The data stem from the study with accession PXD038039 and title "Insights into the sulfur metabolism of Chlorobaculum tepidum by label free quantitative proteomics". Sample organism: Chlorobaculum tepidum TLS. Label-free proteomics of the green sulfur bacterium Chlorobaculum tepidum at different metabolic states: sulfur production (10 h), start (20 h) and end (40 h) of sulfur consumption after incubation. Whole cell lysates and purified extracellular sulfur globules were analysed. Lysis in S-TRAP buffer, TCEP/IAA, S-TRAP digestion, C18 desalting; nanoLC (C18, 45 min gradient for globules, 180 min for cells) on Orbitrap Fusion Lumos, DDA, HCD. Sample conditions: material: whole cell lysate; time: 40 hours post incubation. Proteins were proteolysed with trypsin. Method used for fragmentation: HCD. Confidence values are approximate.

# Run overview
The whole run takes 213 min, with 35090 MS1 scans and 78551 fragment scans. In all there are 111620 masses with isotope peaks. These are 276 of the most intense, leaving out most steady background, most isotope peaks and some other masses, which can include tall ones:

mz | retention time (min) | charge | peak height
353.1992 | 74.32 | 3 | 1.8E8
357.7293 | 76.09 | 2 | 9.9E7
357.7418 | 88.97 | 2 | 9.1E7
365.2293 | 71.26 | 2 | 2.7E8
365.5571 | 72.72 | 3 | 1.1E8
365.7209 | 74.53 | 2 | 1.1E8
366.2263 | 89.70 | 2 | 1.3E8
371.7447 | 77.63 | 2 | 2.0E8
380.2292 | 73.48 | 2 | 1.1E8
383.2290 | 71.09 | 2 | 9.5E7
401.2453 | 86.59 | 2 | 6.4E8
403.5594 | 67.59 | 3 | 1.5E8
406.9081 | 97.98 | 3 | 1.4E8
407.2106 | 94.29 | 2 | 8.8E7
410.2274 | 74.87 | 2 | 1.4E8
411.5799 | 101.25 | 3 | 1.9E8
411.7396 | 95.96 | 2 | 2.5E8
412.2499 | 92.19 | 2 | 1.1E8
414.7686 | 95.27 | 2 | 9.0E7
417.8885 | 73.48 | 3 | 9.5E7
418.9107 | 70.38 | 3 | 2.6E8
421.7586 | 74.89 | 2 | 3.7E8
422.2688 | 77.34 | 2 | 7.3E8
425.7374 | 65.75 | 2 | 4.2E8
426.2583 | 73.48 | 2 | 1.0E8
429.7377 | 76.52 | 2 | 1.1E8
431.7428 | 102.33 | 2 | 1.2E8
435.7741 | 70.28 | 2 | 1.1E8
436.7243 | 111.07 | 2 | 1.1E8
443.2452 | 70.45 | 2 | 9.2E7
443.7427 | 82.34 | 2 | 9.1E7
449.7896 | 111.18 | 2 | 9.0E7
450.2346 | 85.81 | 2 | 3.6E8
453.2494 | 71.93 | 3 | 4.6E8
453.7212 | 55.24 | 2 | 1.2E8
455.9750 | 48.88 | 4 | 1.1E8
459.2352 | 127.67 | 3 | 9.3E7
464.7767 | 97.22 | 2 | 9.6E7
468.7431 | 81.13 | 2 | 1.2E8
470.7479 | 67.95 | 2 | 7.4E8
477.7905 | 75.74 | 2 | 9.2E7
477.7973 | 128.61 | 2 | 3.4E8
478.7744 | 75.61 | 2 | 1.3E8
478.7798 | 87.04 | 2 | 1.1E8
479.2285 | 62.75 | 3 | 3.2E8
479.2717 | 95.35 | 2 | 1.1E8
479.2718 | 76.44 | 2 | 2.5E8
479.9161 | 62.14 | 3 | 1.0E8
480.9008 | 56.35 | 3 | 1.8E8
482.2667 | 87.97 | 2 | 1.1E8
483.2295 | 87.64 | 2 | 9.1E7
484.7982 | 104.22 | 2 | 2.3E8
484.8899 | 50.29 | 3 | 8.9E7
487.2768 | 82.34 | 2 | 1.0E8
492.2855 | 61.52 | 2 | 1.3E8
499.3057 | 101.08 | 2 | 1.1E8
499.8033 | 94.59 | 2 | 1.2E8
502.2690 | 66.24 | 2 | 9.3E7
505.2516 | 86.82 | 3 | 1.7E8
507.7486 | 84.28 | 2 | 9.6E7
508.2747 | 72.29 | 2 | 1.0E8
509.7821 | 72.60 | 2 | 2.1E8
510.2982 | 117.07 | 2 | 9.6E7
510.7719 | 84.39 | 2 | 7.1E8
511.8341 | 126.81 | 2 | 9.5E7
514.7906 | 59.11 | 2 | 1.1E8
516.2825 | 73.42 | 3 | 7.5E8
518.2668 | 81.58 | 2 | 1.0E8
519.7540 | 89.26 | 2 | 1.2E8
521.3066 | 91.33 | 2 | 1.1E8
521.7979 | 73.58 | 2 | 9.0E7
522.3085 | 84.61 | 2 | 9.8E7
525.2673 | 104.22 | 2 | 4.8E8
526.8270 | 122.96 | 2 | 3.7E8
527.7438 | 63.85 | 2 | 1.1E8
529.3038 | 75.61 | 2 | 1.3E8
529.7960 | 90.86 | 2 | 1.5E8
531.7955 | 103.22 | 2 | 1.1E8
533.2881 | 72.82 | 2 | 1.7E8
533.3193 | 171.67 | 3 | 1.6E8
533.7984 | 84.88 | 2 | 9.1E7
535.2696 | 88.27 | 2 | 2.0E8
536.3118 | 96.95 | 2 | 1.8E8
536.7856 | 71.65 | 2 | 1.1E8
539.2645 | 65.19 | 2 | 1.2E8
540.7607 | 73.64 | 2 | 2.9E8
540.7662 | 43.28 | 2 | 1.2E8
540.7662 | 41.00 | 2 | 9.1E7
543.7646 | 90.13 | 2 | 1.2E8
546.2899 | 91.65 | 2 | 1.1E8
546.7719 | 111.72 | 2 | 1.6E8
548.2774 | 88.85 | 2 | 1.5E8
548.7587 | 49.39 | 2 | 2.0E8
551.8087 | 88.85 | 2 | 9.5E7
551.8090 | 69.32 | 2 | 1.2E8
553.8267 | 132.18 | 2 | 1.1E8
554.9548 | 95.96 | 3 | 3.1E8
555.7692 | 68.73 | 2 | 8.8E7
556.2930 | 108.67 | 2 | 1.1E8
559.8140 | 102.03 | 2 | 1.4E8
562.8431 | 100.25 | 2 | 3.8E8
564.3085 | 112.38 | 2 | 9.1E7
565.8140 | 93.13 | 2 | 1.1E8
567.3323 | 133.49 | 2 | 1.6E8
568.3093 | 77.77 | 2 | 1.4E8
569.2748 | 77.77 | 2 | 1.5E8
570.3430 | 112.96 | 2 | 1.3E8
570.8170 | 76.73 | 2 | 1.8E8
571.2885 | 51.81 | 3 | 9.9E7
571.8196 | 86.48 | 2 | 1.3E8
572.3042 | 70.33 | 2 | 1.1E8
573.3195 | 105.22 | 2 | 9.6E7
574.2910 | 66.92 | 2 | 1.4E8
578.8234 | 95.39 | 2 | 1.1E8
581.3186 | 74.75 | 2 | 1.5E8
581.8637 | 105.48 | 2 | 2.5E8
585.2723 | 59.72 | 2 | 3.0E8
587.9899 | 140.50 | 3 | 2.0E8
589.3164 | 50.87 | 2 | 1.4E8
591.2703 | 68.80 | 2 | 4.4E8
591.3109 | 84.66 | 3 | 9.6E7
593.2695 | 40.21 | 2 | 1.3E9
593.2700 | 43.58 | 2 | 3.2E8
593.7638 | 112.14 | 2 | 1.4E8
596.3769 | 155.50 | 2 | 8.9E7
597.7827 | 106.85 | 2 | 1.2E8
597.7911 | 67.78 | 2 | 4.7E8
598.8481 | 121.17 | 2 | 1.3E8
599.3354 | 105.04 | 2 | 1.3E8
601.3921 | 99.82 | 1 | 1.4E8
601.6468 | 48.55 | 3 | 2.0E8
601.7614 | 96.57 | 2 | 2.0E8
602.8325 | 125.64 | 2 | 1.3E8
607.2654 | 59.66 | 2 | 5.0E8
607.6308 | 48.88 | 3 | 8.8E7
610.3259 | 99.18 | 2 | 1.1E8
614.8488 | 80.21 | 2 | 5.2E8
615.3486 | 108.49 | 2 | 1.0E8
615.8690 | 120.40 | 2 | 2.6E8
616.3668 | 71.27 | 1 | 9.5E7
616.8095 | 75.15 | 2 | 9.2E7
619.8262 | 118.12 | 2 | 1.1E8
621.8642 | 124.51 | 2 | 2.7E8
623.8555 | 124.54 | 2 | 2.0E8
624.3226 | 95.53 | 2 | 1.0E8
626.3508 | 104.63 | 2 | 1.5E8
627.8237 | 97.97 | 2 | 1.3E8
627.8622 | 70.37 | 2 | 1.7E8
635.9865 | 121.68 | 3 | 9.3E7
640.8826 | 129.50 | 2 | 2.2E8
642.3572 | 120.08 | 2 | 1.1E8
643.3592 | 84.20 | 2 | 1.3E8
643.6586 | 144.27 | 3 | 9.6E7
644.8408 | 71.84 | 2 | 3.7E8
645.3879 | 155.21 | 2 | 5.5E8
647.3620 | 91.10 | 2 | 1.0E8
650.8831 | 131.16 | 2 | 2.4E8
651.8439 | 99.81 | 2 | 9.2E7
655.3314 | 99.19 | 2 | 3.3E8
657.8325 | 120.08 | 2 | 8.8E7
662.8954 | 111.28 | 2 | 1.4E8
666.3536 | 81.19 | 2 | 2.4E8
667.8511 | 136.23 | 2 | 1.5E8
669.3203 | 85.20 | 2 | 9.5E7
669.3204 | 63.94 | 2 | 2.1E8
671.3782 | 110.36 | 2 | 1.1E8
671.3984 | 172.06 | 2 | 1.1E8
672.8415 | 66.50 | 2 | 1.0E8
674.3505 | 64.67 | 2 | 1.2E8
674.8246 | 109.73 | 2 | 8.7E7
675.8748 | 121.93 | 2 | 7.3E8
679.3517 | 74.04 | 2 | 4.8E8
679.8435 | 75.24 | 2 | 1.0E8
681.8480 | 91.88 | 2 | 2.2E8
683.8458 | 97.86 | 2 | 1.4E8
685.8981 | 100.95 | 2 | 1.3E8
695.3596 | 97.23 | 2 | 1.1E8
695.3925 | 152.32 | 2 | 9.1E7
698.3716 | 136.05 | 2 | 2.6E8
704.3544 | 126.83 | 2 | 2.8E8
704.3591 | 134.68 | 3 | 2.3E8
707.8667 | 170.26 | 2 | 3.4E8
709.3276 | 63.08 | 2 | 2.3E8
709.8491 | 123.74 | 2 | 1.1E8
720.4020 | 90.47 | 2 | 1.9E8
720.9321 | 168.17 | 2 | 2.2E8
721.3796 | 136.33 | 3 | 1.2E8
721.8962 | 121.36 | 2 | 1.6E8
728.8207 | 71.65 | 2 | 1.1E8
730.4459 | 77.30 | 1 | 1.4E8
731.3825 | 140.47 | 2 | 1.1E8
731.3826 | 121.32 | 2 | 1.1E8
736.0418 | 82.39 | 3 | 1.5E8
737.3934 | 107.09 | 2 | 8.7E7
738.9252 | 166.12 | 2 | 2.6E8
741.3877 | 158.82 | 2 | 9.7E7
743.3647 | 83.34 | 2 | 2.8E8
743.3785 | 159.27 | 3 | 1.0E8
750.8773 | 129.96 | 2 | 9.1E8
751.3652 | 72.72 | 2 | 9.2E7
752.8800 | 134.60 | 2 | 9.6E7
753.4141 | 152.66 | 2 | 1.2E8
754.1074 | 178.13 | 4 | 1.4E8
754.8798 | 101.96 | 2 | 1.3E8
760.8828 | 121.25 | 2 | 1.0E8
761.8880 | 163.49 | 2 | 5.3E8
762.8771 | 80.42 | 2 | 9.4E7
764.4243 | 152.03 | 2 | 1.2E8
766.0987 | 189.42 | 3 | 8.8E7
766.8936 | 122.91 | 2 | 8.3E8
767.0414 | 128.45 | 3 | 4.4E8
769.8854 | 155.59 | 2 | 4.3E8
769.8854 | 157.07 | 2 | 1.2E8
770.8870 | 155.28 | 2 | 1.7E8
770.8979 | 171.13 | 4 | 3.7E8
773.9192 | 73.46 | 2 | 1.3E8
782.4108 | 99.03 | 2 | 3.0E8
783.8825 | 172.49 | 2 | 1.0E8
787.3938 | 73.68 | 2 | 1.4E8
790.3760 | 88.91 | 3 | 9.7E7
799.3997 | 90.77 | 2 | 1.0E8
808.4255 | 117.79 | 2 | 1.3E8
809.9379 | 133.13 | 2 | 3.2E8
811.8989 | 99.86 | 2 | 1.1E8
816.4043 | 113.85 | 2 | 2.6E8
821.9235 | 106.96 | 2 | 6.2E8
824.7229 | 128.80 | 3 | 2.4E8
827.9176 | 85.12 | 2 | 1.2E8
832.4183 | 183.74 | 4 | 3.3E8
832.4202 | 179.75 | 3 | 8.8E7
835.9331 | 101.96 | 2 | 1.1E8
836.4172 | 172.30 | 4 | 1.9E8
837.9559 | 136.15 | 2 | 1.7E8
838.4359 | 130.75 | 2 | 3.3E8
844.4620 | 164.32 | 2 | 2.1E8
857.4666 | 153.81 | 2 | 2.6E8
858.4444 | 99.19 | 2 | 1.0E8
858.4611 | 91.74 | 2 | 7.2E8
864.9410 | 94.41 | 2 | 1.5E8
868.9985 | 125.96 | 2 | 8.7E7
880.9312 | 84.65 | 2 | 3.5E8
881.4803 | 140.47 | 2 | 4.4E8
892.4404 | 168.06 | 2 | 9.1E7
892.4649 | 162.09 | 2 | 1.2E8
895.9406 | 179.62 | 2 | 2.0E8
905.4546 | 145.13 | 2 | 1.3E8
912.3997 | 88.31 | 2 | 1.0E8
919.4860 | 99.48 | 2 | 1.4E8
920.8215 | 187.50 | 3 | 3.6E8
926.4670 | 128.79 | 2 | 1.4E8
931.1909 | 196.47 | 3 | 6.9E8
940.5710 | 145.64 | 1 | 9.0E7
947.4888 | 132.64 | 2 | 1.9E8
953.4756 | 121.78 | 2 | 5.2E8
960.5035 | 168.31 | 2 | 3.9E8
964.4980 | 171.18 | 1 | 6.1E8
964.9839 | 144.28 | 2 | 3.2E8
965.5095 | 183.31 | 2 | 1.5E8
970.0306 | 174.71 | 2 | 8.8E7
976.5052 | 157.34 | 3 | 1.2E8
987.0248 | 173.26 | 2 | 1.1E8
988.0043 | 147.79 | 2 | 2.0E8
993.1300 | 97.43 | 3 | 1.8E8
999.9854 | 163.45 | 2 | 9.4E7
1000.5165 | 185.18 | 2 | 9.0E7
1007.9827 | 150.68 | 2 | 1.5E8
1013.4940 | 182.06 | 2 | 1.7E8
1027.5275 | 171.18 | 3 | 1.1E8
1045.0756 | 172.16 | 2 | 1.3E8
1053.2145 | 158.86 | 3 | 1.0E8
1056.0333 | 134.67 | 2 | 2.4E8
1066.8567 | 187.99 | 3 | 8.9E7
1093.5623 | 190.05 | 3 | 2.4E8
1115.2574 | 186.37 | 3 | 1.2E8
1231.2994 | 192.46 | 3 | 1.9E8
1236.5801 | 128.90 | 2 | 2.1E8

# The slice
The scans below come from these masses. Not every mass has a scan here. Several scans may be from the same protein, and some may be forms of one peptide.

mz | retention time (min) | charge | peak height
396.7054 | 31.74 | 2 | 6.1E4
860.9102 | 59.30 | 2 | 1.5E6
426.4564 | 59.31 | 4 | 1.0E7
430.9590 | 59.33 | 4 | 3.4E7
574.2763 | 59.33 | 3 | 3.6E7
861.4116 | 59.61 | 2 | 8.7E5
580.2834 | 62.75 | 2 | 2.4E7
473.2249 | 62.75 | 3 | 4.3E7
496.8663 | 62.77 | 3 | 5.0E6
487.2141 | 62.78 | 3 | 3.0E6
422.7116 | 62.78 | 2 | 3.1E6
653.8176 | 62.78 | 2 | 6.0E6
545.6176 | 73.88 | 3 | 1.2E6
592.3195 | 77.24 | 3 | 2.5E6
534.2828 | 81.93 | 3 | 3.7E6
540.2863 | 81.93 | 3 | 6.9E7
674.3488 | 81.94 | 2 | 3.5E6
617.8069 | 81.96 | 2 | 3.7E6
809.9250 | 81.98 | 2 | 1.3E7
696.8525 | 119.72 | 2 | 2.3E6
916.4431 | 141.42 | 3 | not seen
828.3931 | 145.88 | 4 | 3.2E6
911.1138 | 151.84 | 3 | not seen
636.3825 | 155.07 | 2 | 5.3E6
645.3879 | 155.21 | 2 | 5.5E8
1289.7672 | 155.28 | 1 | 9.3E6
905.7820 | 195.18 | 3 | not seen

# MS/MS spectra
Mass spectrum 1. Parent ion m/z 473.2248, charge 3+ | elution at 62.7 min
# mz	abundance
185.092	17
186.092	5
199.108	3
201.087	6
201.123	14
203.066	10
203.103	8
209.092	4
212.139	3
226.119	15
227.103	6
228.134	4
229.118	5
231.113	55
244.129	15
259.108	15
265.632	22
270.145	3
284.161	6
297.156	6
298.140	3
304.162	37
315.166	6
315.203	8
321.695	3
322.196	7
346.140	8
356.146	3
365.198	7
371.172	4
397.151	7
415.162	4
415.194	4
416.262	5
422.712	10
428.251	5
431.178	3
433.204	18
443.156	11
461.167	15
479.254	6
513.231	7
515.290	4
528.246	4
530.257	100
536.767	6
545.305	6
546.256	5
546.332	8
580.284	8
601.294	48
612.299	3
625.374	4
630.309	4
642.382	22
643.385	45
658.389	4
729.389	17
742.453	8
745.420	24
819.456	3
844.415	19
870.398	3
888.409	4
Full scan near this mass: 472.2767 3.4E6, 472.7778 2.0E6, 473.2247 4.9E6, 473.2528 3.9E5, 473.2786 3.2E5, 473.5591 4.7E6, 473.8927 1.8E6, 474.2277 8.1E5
Hits:
1) (pyro)-EFSDIDKAPEER	0.75
2) none of these	0.25
From: Elongation factor Tu (tuf, Q8KAH0), if the peptide is right
Fragment ions: 530.257 y4, 231.113 a2, 601.294 y5, 304.162 y2, 265.632 y4^2, 844.415 y7, 433.204 y3, 729.389 y6, 461.167 b4, 244.129 internal DK, 259.108 b2, 201.123 internal DI-CO, 443.156 b4-H2O, 203.066 internal SD, 422.712 y7^2, 580.284 y10^2, 346.140 b3, 513.231 y4-NH3, 365.198 y6^2, 536.767 y9^2, 479.254 y8^2, 315.166 internal DKA, 227.103 internal PE, 229.118 internal DI, 428.251 internal IDKA, 209.092 internal PE-H2O, 415.194 y3-H2O, 888.409 b8, 199.108 internal PE-CO, 431.178 internal SDID, 298.140 internal APE, 870.398 b8-H2O, 356.146 internal PEE

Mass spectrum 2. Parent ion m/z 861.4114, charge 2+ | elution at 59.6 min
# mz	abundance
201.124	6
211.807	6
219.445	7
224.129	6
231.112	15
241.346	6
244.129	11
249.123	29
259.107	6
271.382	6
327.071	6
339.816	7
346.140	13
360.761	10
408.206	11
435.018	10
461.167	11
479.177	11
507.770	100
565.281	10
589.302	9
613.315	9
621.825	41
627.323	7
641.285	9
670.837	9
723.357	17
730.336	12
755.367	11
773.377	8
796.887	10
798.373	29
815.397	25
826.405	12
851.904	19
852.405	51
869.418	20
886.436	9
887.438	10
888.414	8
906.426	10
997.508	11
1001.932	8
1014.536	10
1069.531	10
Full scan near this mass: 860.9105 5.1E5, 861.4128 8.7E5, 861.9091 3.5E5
Hits:
1) EFSDIDKAPEERER as its M+1 isotope	0.90
From: Elongation factor Tu (tuf, Q8KAH0)
Fragment ions: 507.770 y8^2, 852.405 p-NH3^2, 621.825 y10^2, 798.373 y6-NH3, 249.123 a2, 815.397 y6, 869.418 y7-NH3, 851.904 p-H2O^2, 346.140 b3-H2O, 997.508 y8-NH3, 244.129 internal DK, 461.167 b4-H2O, 479.177 b4, 1014.536 y8, 906.426 b8, 887.438 y7 iso1, 565.281 y9^2, 886.436 y7, 589.302 y4, 641.285 internal PEERE, 613.315 y10-NH3^2, 888.414 b8-H2O, 259.107 b2-H2O

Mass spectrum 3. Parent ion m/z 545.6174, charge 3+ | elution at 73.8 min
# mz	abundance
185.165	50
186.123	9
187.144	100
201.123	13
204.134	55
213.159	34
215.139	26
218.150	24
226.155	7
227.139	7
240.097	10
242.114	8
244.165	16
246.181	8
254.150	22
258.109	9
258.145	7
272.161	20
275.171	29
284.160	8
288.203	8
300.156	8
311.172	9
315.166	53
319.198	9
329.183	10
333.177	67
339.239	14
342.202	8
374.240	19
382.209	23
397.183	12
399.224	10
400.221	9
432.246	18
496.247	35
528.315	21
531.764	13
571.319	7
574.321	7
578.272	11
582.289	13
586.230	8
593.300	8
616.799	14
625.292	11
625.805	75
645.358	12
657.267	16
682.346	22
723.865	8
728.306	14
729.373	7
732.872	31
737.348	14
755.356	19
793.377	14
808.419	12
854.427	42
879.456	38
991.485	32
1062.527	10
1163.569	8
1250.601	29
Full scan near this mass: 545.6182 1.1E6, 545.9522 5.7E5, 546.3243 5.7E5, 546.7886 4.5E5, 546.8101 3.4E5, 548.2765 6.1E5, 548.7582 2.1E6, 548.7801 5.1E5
Hits: unidentified

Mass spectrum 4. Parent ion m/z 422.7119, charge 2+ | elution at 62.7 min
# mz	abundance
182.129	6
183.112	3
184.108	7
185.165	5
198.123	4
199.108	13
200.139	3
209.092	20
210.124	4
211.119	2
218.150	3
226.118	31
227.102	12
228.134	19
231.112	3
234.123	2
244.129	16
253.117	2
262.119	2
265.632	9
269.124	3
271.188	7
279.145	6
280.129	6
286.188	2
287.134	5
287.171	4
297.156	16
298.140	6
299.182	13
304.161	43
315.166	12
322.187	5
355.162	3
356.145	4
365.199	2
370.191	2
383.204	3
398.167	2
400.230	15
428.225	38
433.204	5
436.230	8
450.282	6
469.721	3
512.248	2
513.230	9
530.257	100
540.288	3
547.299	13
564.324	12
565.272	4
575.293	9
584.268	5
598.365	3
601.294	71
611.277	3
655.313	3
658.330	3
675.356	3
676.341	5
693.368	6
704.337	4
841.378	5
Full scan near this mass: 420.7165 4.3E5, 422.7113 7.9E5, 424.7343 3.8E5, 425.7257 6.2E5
Hits:
1) DKAPEER	0.99
From: Elongation factor Tu (tuf, Q8KAH0)
Fragment ions: 530.257 y4, 601.294 y5, 304.161 y2, 226.118 b2-H2O, 297.156 b3-H2O, 244.129 b2, 315.166 b3, 227.102 b2-NH3, 513.230 y4-NH3, 265.632 y4^2, 298.140 b3-NH3, 584.268 y5-NH3, 287.134 y2-NH3, 433.204 y3, 356.145 internal PEE, 287.171 a3, 200.139 internal KA, 512.248 y4-H2O, 365.199 y6^2

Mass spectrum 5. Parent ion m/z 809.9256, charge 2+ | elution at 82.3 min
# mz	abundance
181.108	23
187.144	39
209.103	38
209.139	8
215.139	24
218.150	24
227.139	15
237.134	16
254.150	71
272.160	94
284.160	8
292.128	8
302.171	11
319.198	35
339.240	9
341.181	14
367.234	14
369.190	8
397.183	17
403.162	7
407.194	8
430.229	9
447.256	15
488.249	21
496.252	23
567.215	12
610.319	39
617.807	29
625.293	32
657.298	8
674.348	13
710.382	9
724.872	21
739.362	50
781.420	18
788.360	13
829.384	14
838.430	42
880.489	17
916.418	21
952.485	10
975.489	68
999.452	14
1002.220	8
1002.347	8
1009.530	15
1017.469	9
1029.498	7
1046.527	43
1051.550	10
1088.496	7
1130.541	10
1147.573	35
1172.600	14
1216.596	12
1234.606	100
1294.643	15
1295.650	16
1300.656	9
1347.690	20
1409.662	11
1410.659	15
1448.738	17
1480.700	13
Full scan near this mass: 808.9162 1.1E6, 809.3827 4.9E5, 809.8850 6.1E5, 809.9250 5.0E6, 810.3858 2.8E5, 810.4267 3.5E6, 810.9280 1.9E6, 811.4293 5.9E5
Hits:
1) GITISTAHVEYQTAK	0.99
From: Elongation factor Tu (tuf, Q8KAH0)
Fragment ions: 1234.606 y11, 272.160 b3, 254.150 b3-H2O, 975.489 y8, 739.362 y6, 1046.527 y9, 838.430 y7, 610.319 y5, 187.144 internal IT-CO, 209.103 internal AH, 1147.573 y10, 319.198 y3, 617.807 y11^2, 215.139 internal IT, 218.150 y2, 181.108 internal AH-CO, 724.872 y13^2, 488.249 y8^2, 1347.690 y12, 781.420 b8, 397.183 internal STAH, 880.489 b9, 1448.738 y13, 237.134 internal HV, 1009.530 b10, 447.256 y4, 1172.600 b11, 367.234 b4-H2O, 674.348 y12^2, 1216.596 y11-H2O, 302.171 y3-NH3, 1130.541 y10-NH3, 1300.656 b12, 430.229 y4-NH3, 209.139 internal HV-CO, 292.128 internal YQ, 1029.498 y9-NH3

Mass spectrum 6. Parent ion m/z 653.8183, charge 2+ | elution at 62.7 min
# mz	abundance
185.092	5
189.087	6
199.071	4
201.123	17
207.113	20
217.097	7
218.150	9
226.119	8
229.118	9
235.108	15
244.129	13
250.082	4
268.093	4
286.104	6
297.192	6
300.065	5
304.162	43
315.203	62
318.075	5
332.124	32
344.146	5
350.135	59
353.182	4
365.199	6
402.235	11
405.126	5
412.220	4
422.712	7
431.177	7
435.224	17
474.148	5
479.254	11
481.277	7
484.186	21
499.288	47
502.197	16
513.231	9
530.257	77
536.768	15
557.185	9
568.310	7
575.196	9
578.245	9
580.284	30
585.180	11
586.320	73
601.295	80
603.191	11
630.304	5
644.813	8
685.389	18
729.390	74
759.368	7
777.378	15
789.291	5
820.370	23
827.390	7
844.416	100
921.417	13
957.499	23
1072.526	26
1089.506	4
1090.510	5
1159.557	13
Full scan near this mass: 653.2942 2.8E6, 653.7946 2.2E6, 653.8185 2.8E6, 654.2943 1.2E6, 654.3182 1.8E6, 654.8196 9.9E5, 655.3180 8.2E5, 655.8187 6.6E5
Against scan 4, the neutral mass is about 462.21 Da heavier. The two peak together, so the shorter may have broken off the longer in the ion source. Recurring here: scan 4's y2, y4, y5 and y6^2. Shifted by that mass: scan 4's b3 to 777.378 (b7 here).
Hits:
1) FSDIDKAPEER	0.99
From: Elongation factor Tu (tuf, Q8KAH0)
Fragment ions: 844.416 y7, 601.295 y5, 530.257 y4, 729.390 y6, 350.135 b3, 304.162 y2, 332.124 b3-H2O, 580.284 y10^2, 1072.526 y9, 957.499 y8, 207.113 a2, 201.123 internal DI-CO, 235.108 b2, 777.378 b7, 536.768 y9^2, 1159.557 y10, 244.129 internal DK, 479.254 y8^2, 513.231 y4-NH3, 578.245 b5, 229.118 internal DI, 644.813 p-H2O^2, 431.177 internal SDID, 759.368 b7-H2O, 827.390 y7-NH3, 422.712 y7^2, 217.097 b2-H2O, 297.192 internal KAP, 365.199 y6^2, 344.146 internal DID, 412.220 internal DKAP

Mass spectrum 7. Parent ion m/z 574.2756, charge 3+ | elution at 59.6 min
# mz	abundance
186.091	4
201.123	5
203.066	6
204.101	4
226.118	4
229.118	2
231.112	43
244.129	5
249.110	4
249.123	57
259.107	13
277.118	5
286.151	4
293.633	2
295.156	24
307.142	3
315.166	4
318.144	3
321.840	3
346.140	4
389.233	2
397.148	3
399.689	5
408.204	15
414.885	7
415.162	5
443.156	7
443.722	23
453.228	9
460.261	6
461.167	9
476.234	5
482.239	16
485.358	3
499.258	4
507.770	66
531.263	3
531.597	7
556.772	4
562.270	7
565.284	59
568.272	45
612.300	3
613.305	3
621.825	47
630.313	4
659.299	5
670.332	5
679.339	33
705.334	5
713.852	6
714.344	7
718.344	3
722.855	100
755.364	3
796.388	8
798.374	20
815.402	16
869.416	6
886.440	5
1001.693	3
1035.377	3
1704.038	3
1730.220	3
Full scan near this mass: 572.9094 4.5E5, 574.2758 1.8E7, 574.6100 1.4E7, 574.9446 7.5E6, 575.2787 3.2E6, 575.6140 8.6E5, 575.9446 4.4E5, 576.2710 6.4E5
Hits:
1) EFSDIDKAPEERER	0.99
From: Elongation factor Tu (tuf, Q8KAH0)
Fragment ions: 722.855 y12^2, 507.770 y8^2, 565.284 y9^2, 249.123 a2, 621.825 y10^2, 568.272 p-H2O^3, 679.339 y11^2, 295.156 y4^2, 443.722 y7^2, 798.374 y6-NH3, 482.239 y12^3, 815.402 y6, 408.204 y6^2, 259.107 b2-H2O, 453.228 y11^3, 461.167 b4-H2O, 796.388 y13^2, 714.344 y12-NH3^2, 713.852 y12-H2O^2, 203.066 internal SD, 460.261 y3, 869.416 y7-NH3, 244.129 internal DK, 399.689 y6-NH3^2, 201.123 internal DI-CO, 277.118 b2, 886.440 y7, 670.332 y11-H2O^2, 286.151 y2-H2O, 556.772 y9-NH3^2, 346.140 b3-H2O, 499.258 y8-NH3^2, 315.166 internal DKA, 531.263 y13^3, 718.344 y5, 229.118 internal DI

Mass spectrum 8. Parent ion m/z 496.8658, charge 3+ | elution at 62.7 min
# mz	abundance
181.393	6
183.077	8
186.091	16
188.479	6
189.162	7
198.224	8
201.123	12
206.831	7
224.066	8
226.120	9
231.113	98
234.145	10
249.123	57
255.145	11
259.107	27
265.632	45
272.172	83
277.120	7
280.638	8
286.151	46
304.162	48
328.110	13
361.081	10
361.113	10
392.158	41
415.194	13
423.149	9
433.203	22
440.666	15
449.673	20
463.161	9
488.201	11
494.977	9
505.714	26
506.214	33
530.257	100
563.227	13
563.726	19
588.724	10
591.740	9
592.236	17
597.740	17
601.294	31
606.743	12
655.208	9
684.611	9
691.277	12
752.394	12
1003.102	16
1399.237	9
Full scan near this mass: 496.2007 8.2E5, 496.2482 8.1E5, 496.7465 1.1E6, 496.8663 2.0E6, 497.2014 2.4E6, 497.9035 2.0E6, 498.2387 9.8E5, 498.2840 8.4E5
Compared with scan 6, this peptide measures about 181.95 Da heavier. The two peak together, so the shorter may have broken off the longer in the ion source. The peaks in common include scan 6's y2, y4 and y5.
Hits:
1) EFSDIDKAPEER with an iron(III) ion in place of three protons (+52.911 Da); the site is not settled	0.90
From: Elongation factor Tu (tuf, Q8KAH0)
Fragment ions: 530.257 y4, 249.123 a2, 304.162 y2, 286.151 y2-H2O, 265.632 y4^2, 601.294 y5, 259.107 b2-H2O, 505.714 y8^2, 433.203 y3, 597.740 y10-H2O^2, 563.227 y9^2, 415.194 y3-H2O, 606.743 y10^2, 277.120 b2

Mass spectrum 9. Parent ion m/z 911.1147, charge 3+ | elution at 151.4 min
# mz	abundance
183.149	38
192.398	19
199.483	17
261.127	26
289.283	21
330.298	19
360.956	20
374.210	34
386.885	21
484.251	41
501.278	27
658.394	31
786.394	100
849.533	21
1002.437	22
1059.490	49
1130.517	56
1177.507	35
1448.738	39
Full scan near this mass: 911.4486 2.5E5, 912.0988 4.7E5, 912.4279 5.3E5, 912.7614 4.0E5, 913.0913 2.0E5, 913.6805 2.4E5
Hits:
1) NMITGAAQM(ox)DGAILVVAGTDGPMPQTR	0.30
2) NM(ox)ITGAAQMDGAILVVAGTDGPMPQTR	0.30
3) none of these	0.40
Same sequence; the site is what is uncertain.
From: Elongation factor Tu (tuf, Q8KAH0), if the peptide is right
Fragment ions (top candidate): 786.394 y7, 1130.517 y11, 1059.490 y10, 484.251 y4-NH3, 1177.507 b12, 501.278 y4

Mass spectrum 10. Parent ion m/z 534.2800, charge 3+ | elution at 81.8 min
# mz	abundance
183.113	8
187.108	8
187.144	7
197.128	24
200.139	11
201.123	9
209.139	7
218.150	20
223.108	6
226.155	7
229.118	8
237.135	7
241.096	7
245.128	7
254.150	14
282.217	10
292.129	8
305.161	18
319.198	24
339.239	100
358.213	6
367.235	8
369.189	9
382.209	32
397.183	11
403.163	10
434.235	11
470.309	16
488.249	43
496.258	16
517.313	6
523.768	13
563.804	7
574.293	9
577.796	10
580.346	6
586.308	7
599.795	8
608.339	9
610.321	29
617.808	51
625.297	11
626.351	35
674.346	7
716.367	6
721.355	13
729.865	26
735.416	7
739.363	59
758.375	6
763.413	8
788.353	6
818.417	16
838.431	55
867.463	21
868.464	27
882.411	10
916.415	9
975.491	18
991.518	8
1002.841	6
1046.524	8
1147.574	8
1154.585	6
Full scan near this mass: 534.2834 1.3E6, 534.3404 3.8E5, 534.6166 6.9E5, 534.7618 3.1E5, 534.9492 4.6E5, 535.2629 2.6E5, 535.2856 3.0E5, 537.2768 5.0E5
Compared with scan 5, the neutral mass is about 18.02 Da lighter. Shared peaks include that scan's y6, y7, y8, y8^2, y9, y10, y11^2 and y12^2. Moved by the same mass: scan 5's b3 to 254.150, b8 to 763.413, b10 to 991.518, b11 to 1154.585.
Hits:
1) GIT(-h2o)ISTAHVEYQTAK	0.85
2) none of these	0.15
From: Elongation factor Tu (tuf, Q8KAH0)
Fragment ions: 339.239 a4, 739.363 y6, 838.431 y7, 617.808 y11^2, 488.249 y8^2, 626.351 b7, 382.209 b8^2, 610.321 y5, 319.198 y3, 197.128 internal IT(-h2o), 218.150 y2, 975.491 y8, 254.150 b3, 523.768 y9^2, 721.355 y6-H2O, 200.139 y2-H2O, 397.183 internal STAH, 577.796 b11^2, 201.123 y2-NH3, 608.339 b7-H2O, 574.293 y10^2, 763.413 b8, 367.235 b4, 991.518 b10, 1046.524 y9, 292.129 internal YQ, 229.118 internal VE, 1147.574 y10, 735.416 a8, 237.135 internal HV, 226.155 a3, 209.139 internal HV-CO, 674.346 y12^2, 1154.585 b11

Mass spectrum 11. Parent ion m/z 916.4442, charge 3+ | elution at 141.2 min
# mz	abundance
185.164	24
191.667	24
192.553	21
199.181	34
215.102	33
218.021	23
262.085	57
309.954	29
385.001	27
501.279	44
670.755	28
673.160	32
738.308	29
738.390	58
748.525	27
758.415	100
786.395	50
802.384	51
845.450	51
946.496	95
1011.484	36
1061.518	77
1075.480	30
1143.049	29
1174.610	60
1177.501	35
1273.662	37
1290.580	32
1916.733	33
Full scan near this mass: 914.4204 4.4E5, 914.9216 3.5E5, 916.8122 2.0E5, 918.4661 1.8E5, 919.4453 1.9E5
Hits:
1) NM(ox)ITGAAQMDGAILVVAGTDGPM(ox)PQTR	0.55
2) none of these	0.45
From: Elongation factor Tu (tuf, Q8KAH0), if the peptide is right
Fragment ions: 738.390 y7-CH4SO, 262.085 b2, 802.384 y7, 501.279 y4, 1011.484 y10-CH4SO, 1177.501 b12, 1290.580 b13, 1075.480 y10
Probable co-eluting peptide: LLDESQSGKWDTIVLDTSPTGNTLR (3+, m/z 916.13): 758.415 y7, 845.450 y8, 946.496 y9, 1061.518 y10, 1174.610 y11

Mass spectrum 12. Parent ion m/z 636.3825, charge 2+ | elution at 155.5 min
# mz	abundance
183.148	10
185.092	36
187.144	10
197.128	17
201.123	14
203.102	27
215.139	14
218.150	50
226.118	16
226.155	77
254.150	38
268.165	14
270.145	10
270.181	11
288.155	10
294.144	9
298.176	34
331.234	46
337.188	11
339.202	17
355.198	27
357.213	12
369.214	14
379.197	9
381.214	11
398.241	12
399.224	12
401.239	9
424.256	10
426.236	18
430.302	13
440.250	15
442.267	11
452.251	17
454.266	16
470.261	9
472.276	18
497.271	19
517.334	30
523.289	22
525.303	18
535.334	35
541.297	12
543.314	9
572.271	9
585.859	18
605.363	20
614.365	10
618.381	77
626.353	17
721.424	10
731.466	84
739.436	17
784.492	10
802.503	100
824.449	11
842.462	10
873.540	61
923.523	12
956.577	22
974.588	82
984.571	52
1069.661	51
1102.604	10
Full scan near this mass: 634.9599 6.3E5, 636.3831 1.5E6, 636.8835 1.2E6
Hits:
1) TTLT(-h2o)AAITSVLAK	0.70
2) none of these	0.30
From: Elongation factor Tu (tuf, Q8KAH0), if the peptide is right
Fragment ions: 802.503 y8, 731.466 y7, 618.381 y6, 873.540 y9, 1069.661 y11, 218.150 y2, 331.234 y3, 185.092 b2-H2O, 535.334 y11^2, 298.176 b3-H2O, 517.334 y5, 203.102 b2, 956.577 y10, 523.289 b6-H2O, 585.859 y12^2, 197.128 internal LT(-h2o), 339.202 internal LT(-h2o)AA, 452.251 b5-H2O, 226.118 internal T(-h2o)AA, 201.123 y2-NH3, 268.165 internal LT(-h2o)A, 215.139 internal TL, 369.214 internal TLT(-h2o)A, 430.302 y4, 357.213 internal AAIT, 541.297 b6, 923.523 b10-H2O, 399.224 b4, 824.449 b9-H2O, 381.214 b4-H2O, 442.267 a5, 784.492 y8-H2O, 187.144 internal TL-CO, 270.145 internal TSV-H2O, 288.155 internal TSV, 842.462 b9, 470.261 b5, 401.239 internal ITSV

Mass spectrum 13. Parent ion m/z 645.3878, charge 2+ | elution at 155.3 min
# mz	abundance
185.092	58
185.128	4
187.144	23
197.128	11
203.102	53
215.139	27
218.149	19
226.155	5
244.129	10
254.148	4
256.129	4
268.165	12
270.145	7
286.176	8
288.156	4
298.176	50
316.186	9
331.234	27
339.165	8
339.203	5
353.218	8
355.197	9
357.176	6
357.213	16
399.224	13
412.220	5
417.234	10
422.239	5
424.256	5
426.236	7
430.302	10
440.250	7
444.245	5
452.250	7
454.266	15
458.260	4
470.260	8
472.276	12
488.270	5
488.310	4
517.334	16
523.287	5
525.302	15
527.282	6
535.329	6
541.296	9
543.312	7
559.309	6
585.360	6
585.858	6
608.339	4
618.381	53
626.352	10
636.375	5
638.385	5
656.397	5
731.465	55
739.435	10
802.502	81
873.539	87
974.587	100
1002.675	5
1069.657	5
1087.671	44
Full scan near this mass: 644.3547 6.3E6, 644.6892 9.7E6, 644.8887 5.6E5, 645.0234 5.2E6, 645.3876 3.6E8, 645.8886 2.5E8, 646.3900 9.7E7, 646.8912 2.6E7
Hits:
1) TTLTAAITSVLAK	0.99
From: Elongation factor Tu (tuf, Q8KAH0)
Fragment ions: 974.587 y10, 873.539 y9, 802.502 y8, 185.092 b2-H2O, 731.465 y7, 618.381 y6, 203.102 b2, 298.176 b3-H2O, 1087.671 y11, 331.234 y3, 215.139 internal TL, 187.144 internal TL-CO, 218.149 y2, 517.334 y5, 357.213 internal LTAA, 399.224 b4-H2O, 268.165 internal LTA-H2O, 197.128 internal TL-H2O, 244.129 internal TAA, 430.302 y4, 417.234 b4, 316.186 b3, 541.296 b6-H2O, 470.260 b5-H2O, 286.176 internal LTA, 270.145 internal TSV-H2O, 559.309 b6, 585.858 y12-H2O^2, 535.329 y11-H2O^2, 1069.657 y11-H2O, 488.270 b5, 288.156 internal TSV, 185.128 internal AI

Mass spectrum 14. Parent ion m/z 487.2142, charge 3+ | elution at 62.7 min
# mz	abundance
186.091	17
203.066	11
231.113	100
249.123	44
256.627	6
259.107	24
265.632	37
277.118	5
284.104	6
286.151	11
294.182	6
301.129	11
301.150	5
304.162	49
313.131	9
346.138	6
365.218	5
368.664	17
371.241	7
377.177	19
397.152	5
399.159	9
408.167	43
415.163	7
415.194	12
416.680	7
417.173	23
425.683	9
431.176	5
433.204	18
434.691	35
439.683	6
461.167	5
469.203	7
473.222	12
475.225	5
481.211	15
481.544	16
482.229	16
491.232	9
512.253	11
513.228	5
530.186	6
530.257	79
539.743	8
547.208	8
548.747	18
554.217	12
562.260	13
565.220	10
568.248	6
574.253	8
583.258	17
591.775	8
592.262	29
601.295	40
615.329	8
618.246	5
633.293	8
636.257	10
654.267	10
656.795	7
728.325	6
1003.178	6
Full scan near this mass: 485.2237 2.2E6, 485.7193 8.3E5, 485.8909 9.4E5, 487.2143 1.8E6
Against scan 8, this peptide measures about 28.95 Da lighter. Shared peaks include that scan's b2, y2, y3, y4, y4^2 and y5. Shifted by that mass, divided by the ion's charge: scan 8's y8^2 to 491.232, y9^2 to 548.747.
Hits:
1) EFSDIDKAPEER, carrying an aluminium ion in place of three protons (+23.958 Da) at an undetermined site	0.90
From: Elongation factor Tu (tuf, Q8KAH0)
Fragment ions: 530.257 y4, 304.162 y2, 249.123 a2, 601.295 y5, 265.632 y4^2, 434.691 y7^2, 592.262 b5, 259.107 b2-H2O, 548.747 y9^2, 433.204 y3, 583.258 y10-H2O^2, 482.229 y8-H2O^2, 481.544 p-H2O^3 iso1, 481.211 p-H2O^3, 415.194 y3-H2O, 286.151 y2-H2O, 203.066 internal SD, 491.232 y8^2, 425.683 y7-H2O^2, 574.253 b5-H2O, 539.743 y9-H2O^2, 656.795 y11-H2O^2, 256.627 y4-H2O^2, 346.138 b3-H2O, 301.150 y5^2, 513.228 y4-NH3, 461.167 b4-H2O, 277.118 b2

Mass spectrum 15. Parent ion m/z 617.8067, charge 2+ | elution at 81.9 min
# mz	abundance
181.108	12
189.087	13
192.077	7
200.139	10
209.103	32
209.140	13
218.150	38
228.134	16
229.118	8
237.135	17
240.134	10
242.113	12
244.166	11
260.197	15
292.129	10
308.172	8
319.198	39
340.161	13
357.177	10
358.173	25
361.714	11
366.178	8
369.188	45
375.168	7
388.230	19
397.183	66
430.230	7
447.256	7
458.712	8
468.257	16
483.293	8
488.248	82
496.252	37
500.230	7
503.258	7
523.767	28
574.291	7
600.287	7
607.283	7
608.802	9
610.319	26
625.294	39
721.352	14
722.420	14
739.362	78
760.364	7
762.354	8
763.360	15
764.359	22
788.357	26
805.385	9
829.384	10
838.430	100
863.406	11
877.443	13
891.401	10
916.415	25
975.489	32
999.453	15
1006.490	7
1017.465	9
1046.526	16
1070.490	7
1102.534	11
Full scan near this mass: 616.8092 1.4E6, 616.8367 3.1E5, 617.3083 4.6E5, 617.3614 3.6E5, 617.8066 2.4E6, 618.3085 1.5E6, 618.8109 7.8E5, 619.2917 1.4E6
Relative to scan 5, this peptide measures about 384.24 Da lighter. The two peak together, so the shorter may have broken off the longer in the ion source. Shared peaks include scan 5's y3, y4, y5, y6, y7, y8, y8^2 and y9. Moved by the same mass: that scan's b8 to 397.183 (b4 here), b9 to 496.252 (b5 here), b10 to 625.294 (b6 here), b11 to 788.357 (b7 here), b12 to 916.415 (b8 here).
Hits:
1) STAHVEYQTAK	0.99
From: Elongation factor Tu (tuf, Q8KAH0)
Fragment ions: 838.430 y7, 488.248 y8^2, 739.362 y6, 397.183 b4, 369.188 a4, 319.198 y3, 625.294 b6, 218.150 y2, 496.252 b5, 975.489 y8, 209.103 internal AH, 523.767 y9^2, 788.357 b7, 610.319 y5, 916.415 b8, 237.135 internal HV, 468.257 a5, 1046.526 y9, 999.453 b9-H2O, 721.352 y6-H2O, 209.140 internal HV-CO, 189.087 b2, 242.113 b3-H2O, 181.108 internal AH-CO, 200.139 y2-H2O, 292.129 internal YQ, 608.802 p-H2O^2, 1017.465 b9, 458.712 b8^2, 308.172 internal AHV, 229.118 internal VE, 366.178 internal HVE, 430.230 y4-NH3, 574.291 y10^2, 607.283 b6-H2O, 447.256 y4, 760.364 a7, 500.230 b9-H2O^2, 1070.490 b10-H2O

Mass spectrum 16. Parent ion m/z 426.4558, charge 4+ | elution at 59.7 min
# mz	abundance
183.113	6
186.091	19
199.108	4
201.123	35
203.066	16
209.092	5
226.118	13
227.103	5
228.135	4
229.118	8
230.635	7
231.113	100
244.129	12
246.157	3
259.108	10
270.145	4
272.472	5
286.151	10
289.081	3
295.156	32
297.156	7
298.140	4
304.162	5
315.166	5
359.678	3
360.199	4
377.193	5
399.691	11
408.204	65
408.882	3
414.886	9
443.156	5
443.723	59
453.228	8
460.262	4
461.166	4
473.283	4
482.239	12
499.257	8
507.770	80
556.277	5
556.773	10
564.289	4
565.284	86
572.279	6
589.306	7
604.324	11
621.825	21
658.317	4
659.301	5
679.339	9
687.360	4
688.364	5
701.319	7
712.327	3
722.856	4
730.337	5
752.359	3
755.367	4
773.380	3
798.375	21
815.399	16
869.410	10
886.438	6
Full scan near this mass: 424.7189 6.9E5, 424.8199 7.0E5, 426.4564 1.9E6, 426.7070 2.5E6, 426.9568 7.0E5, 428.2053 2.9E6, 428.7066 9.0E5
Compared with scan 7, this peptide measures about 18.01 Da lighter. The peaks in common include that scan's y7^2, y8^2, y9^2, y10^2, y11^2, y11^3, y12^2 and y12^3. Moved by the same mass: scan 7's b2 to 259.108.
Hits:
1) (pyro)-EFSDIDKAPEERER	0.70
2) none of these	0.30
From: Elongation factor Tu (tuf, Q8KAH0), if the peptide is right
Fragment ions: 231.113 a2, 565.284 y9^2, 507.770 y8^2, 408.204 y6^2, 443.723 y7^2, 201.123 internal DI-CO, 295.156 y4^2, 621.825 y10^2, 798.375 y6-NH3, 203.066 internal SD, 815.399 y6, 482.239 y12^3, 244.129 internal DK, 399.691 y6-NH3^2, 556.773 y9-NH3^2, 869.410 y7-NH3, 259.108 b2, 286.151 y2-H2O, 679.339 y11^2, 414.886 y10^3, 453.228 y11^3, 229.118 internal DI, 499.257 y8-NH3^2, 701.319 y5-NH3, 230.635 y3^2, 589.306 y4, 886.438 y7, 572.279 y4-NH3, 227.103 internal PE, 556.277 y9-H2O^2, 209.092 internal PE-H2O, 315.166 internal DKA, 304.162 y2, 443.156 b4-H2O, 272.472 y6^3, 377.193 y9^3, 461.166 b4, 722.856 y12^2, 298.140 internal APE, 199.108 internal PE-CO, 460.262 y3, 359.678 y5^2

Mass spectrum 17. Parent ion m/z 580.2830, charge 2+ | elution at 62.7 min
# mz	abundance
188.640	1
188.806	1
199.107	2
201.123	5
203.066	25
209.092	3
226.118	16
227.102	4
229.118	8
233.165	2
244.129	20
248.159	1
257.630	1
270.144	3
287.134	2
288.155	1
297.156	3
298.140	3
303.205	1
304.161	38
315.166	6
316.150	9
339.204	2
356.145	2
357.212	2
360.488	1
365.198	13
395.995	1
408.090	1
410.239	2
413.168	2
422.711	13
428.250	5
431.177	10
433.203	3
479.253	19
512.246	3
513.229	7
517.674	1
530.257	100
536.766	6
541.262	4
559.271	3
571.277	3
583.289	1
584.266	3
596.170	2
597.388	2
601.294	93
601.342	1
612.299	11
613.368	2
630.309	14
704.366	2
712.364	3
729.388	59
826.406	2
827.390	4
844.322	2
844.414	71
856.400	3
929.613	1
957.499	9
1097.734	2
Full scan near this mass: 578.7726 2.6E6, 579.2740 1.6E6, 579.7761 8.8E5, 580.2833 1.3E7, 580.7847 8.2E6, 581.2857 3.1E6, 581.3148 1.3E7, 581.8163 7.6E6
Against scan 6, this peptide measures about 147.07 Da lighter. The peaks in common include that scan's y5, y6, y6^2, y7, y7^2, y8, y8^2 and y9^2. Shifted by that mass: that scan's b3 to 203.066 (b2 here), b5 to 431.177 (b4 here), b7 to 630.309 (b6 here).
Hits:
1) SDIDKAPEER	0.99
From: Elongation factor Tu (tuf, Q8KAH0)
Fragment ions: 530.257 y4, 601.294 y5, 844.414 y7, 729.388 y6, 304.161 y2, 203.066 b2, 244.129 internal DK, 479.253 y8^2, 630.309 b6, 365.198 y6^2, 422.711 y7^2, 612.299 b6-H2O, 431.177 b4, 957.499 y8, 316.150 b3, 229.118 internal DI, 513.229 y4-NH3, 536.766 y9^2, 315.166 internal DKA, 428.250 internal IDKA, 201.123 internal DI-CO, 227.102 internal PE, 541.262 b5-H2O, 827.390 y7-NH3, 209.092 internal PE-H2O, 298.140 b3-H2O, 856.400 b8, 559.271 b5, 512.246 y4-H2O, 433.203 y3, 571.277 p-H2O^2, 712.364 y6-NH3, 584.266 y5-NH3, 357.212 internal IDK, 413.168 b4-H2O, 287.134 y2-NH3, 826.406 y7-H2O, 356.145 internal PEE, 199.107 internal PE-CO, 288.155 a3

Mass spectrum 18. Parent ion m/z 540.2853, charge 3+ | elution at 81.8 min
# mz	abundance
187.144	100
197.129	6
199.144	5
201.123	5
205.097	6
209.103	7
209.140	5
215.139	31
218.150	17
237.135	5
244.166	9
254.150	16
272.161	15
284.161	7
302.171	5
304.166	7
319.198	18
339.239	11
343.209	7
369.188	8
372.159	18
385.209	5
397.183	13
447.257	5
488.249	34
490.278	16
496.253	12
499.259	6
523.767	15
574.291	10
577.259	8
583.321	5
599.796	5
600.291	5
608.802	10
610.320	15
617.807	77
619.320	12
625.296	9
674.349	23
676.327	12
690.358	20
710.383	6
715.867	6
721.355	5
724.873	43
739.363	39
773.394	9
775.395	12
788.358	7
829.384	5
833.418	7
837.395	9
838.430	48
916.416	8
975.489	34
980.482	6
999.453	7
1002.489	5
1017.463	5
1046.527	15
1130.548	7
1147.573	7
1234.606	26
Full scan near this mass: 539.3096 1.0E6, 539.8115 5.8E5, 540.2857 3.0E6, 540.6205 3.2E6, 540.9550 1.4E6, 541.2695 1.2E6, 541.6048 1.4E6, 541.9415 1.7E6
Same neutral mass as scan 5, in a different charge state. Recurring here: scan 5's y8, y8^2, y9, y10, y11, y11^2, y12^2 and y13^2.
Hits:
1) GITISTAHVEYQTAK	0.99
From: Elongation factor Tu (tuf, Q8KAH0)
Fragment ions: 187.144 internal IT-CO, 617.807 y11^2, 838.430 y7, 724.873 y13^2, 739.363 y6, 488.249 y8^2, 975.489 y8, 215.139 internal IT, 1234.606 y11, 674.349 y12^2, 319.198 y3, 218.150 y2, 254.150 b3-H2O, 523.767 y9^2, 610.320 y5, 1046.527 y9, 272.161 b3, 397.183 internal STAH, 574.291 y10^2, 608.802 y11-H2O^2, 244.166 a3, 1147.573 y10, 209.103 internal AH, 1130.548 y10-NH3, 197.129 internal IT-H2O, 715.867 y13-H2O^2, 447.257 y4, 721.355 y6-H2O, 302.171 y3-NH3, 237.135 internal HV, 209.140 internal HV-CO, 201.123 y2-NH3
Probable co-eluting peptide: FGVVVTEGDR (2+, m/z 539.78): 205.097 b2, 304.166 b3, 577.259 y5, 676.327 y6, 775.395 y7

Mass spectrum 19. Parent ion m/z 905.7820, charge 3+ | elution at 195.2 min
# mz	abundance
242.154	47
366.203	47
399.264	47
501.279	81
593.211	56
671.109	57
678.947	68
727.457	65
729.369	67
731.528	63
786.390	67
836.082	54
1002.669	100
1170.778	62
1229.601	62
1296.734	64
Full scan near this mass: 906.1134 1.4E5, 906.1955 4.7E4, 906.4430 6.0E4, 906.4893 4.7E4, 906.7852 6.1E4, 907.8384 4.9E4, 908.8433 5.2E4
Hits:
1) NMITGAAQMDGAILVVAGTDGPMPQTR	0.60
2) none of these	0.40
From: Elongation factor Tu (tuf, Q8KAH0), if the peptide is right
Fragment ions: 501.279 y4, 729.369 y6, 786.390 y7, 1229.601 y12

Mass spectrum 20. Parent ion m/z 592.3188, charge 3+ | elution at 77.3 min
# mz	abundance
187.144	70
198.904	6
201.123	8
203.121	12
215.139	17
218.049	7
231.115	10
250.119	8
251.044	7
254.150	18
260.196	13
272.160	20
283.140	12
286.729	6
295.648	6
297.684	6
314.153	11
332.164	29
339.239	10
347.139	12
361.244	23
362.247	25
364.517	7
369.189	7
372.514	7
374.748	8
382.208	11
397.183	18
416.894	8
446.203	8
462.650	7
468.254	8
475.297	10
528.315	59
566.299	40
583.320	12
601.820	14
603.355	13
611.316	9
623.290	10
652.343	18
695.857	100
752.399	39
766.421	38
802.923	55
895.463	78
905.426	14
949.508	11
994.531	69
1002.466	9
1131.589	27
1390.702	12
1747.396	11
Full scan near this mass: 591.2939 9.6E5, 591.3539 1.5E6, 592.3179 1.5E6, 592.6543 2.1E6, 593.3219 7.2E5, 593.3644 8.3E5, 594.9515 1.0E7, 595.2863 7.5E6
Relative to scan 5, the neutral mass is about 156.10 Da heavier. Recurring here: scan 5's b3. Shifted by that mass: that scan's y3 to 475.297 (y4 here), y4 to 603.355 (y5 here), y5 to 766.421 (y6 here), y6 to 895.463 (y7 here), y7 to 994.531 (y8 here).
Hits:
1) GITISTAHVEYQTAKR	0.99
From: Elongation factor Tu (tuf, Q8KAH0)
Fragment ions: 695.857 y12^2, 895.463 y7, 187.144 internal IT-CO, 994.531 y8, 802.923 y14^2, 566.299 y9^2, 752.399 y13^2, 766.421 y6, 1131.589 y9, 272.160 b3, 652.343 y11^2, 254.150 b3-H2O, 397.183 internal STAH, 215.139 internal IT, 601.820 y10^2, 603.355 y5, 1390.702 y12, 382.208 b8-H2O^2, 475.297 y4, 201.123 internal IS

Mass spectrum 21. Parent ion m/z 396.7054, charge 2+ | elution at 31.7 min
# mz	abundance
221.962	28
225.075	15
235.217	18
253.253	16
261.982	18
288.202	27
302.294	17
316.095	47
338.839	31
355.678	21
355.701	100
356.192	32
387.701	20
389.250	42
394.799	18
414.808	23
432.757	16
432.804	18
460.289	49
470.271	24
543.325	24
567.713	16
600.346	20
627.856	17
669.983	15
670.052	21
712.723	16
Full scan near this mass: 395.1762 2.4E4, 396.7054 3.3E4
Hits:
1) QGM(ox)ATLR	0.99
From: Elongation factor Tu (tuf, Q8KAH0)
Fragment ions: 460.289 y4, 316.095 b3-NH3, 389.250 y3, 288.202 y2, 543.325 y5-CH4SO, 387.701 p-H2O^2, 600.346 y6-CH4SO

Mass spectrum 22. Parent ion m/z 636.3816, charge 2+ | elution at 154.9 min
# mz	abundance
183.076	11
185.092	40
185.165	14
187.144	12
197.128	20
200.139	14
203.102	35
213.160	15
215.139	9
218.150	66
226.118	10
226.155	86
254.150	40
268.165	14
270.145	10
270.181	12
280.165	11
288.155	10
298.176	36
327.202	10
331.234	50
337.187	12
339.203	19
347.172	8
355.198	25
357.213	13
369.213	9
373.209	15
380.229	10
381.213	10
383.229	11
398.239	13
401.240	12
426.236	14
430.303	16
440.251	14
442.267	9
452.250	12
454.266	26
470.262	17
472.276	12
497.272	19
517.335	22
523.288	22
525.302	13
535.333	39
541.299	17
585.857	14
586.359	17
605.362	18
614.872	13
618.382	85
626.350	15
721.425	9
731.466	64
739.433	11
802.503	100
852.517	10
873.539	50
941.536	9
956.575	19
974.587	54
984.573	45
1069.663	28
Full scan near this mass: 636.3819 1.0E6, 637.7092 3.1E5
Hits:
1) TT(-h2o)LTAAITSVLAK	0.20
2) TTLT(-h2o)AAITSVLAK	0.20
3) T(-h2o)TLTAAITSVLAK	0.05
4) none of these	0.55
Same sequence; the site is what is uncertain.
From: Elongation factor Tu (tuf, Q8KAH0), if the peptide is right
Fragment ions (top candidate): 802.503 y8, 618.382 y6, 218.150 y2, 731.466 y7, 974.587 y10, 331.234 y3, 873.539 y9, 185.092 b2, 535.333 y11-H2O^2, 298.176 b3, 1069.663 y11-H2O, 517.335 y5, 523.288 b6-H2O, 197.128 internal T(-h2o)L, 956.575 y10-H2O, 541.299 b6, 586.359 y12^2 iso1, 470.262 b5, 430.303 y4, 213.160 internal VL, 373.209 internal AITS, 200.139 y2-H2O, 185.165 internal VL-CO, 585.857 y12^2, 357.213 internal LTAA, 452.250 b5-H2O, 401.240 internal ITSV, 270.181 a3, 187.144 internal LT-CO, 280.165 b3-H2O, 270.145 internal TSV-H2O, 288.155 internal TSV, 381.213 b4-H2O, 941.536 b10, 215.139 internal LT, 369.213 internal T(-h2o)LTA, 442.267 a5

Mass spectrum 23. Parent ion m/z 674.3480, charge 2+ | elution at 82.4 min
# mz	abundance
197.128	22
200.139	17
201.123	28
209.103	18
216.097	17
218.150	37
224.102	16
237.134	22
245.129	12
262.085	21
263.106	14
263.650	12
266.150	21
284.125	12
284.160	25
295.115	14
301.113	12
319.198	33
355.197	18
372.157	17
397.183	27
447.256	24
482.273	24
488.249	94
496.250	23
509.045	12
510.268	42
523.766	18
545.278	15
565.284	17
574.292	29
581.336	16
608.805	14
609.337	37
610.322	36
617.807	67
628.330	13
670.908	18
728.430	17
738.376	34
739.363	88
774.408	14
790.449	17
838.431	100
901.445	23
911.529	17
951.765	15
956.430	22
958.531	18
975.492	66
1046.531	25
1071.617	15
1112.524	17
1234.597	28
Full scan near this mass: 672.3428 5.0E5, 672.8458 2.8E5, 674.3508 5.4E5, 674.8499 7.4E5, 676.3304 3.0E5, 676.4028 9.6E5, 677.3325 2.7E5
Against scan 15, this peptide measures about 113.08 Da heavier. The two peak together, so the shorter may have broken off the longer in the ion source. The peaks in common include scan 15's y5, y6, y7, y8, y8^2, y9, y9^2 and y10^2. Moved by the same mass: scan 15's b4 to 510.268 (b5 here), b5 to 609.337 (b6 here), b6 to 738.376 (b7 here), b7 to 901.445 (b8 here).
Hits:
1) ISTAHVEYQTAK	0.99
From: Elongation factor Tu (tuf, Q8KAH0)
Fragment ions: 838.431 y7, 488.249 y8^2, 739.363 y6, 617.807 y11^2, 975.492 y8, 510.268 b5, 609.337 b6, 218.150 y2, 610.322 y5, 738.376 b7, 319.198 y3, 574.292 y10^2, 201.123 b2, 1234.597 y11, 397.183 internal STAH, 284.160 b3-H2O, 1046.531 y9, 447.256 y4, 482.273 a5, 901.445 b8, 237.134 internal HV, 523.766 y9^2, 355.197 b4-H2O, 209.103 internal AH, 565.284 y10-H2O^2, 200.139 y2-H2O, 608.805 y11-H2O^2

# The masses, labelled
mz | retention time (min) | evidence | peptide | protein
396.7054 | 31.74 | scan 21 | QGM(ox)ATLR | tuf
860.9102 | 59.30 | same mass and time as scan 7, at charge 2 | EFSDIDKAPEERER | tuf
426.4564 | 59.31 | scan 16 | (pyro)-EFSDIDKAPEERER (uncertain) | tuf, if the peptide is right
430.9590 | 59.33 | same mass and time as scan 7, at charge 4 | EFSDIDKAPEERER | tuf
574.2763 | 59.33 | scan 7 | EFSDIDKAPEERER | tuf
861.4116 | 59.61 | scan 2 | EFSDIDKAPEERER as its M+1 isotope | tuf
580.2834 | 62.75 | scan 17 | SDIDKAPEER | tuf
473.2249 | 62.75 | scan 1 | (pyro)-EFSDIDKAPEER (uncertain) | tuf, if the peptide is right
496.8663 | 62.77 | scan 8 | EFSDIDKAPEER plus an iron(III) ion in place of three protons (+52.911 Da), site not determined | tuf
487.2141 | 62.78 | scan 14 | EFSDIDKAPEER and an aluminium ion in place of three protons (+23.958 Da), position not fixed by the fragments | tuf
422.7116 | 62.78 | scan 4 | DKAPEER | tuf
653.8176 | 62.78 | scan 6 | FSDIDKAPEER | tuf
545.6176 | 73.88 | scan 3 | not assigned | -
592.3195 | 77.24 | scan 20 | GITISTAHVEYQTAKR | tuf
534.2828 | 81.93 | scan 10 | GIT(-h2o)ISTAHVEYQTAK | tuf
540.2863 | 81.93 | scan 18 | GITISTAHVEYQTAK | tuf
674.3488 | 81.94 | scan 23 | ISTAHVEYQTAK | tuf
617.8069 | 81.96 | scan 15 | STAHVEYQTAK | tuf
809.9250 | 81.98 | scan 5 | GITISTAHVEYQTAK | tuf
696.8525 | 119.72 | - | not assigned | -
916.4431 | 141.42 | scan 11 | NM(ox)ITGAAQMDGAILVVAGTDGPM(ox)PQTR (uncertain) | tuf, if the peptide is right
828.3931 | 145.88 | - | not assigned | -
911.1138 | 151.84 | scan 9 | NMITGAAQM(ox)DGAILVVAGTDGPMPQTR (only a guess) | tuf, if the peptide is right
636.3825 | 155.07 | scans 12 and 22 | TTLT(-h2o)AAITSVLAK (uncertain) | tuf, if the peptide is right
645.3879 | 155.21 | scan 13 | TTLTAAITSVLAK | tuf
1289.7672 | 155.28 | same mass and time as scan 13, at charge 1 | TTLTAAITSVLAK | tuf
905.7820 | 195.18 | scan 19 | NMITGAAQMDGAILVVAGTDGPMPQTR (uncertain) | tuf, if the peptide is right

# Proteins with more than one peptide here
- Scans 2, 4, 5, 6, 7, 8, 10, 13, 14, 15, 17, 18, 20, 21 and 23: 11 peptides of Elongation factor Tu (tuf, Q8KAH0). These scans cover residues 26-75 of its 393 residues. Scans 1, 9, 11, 12, 16, 19 and 22 may belong here too.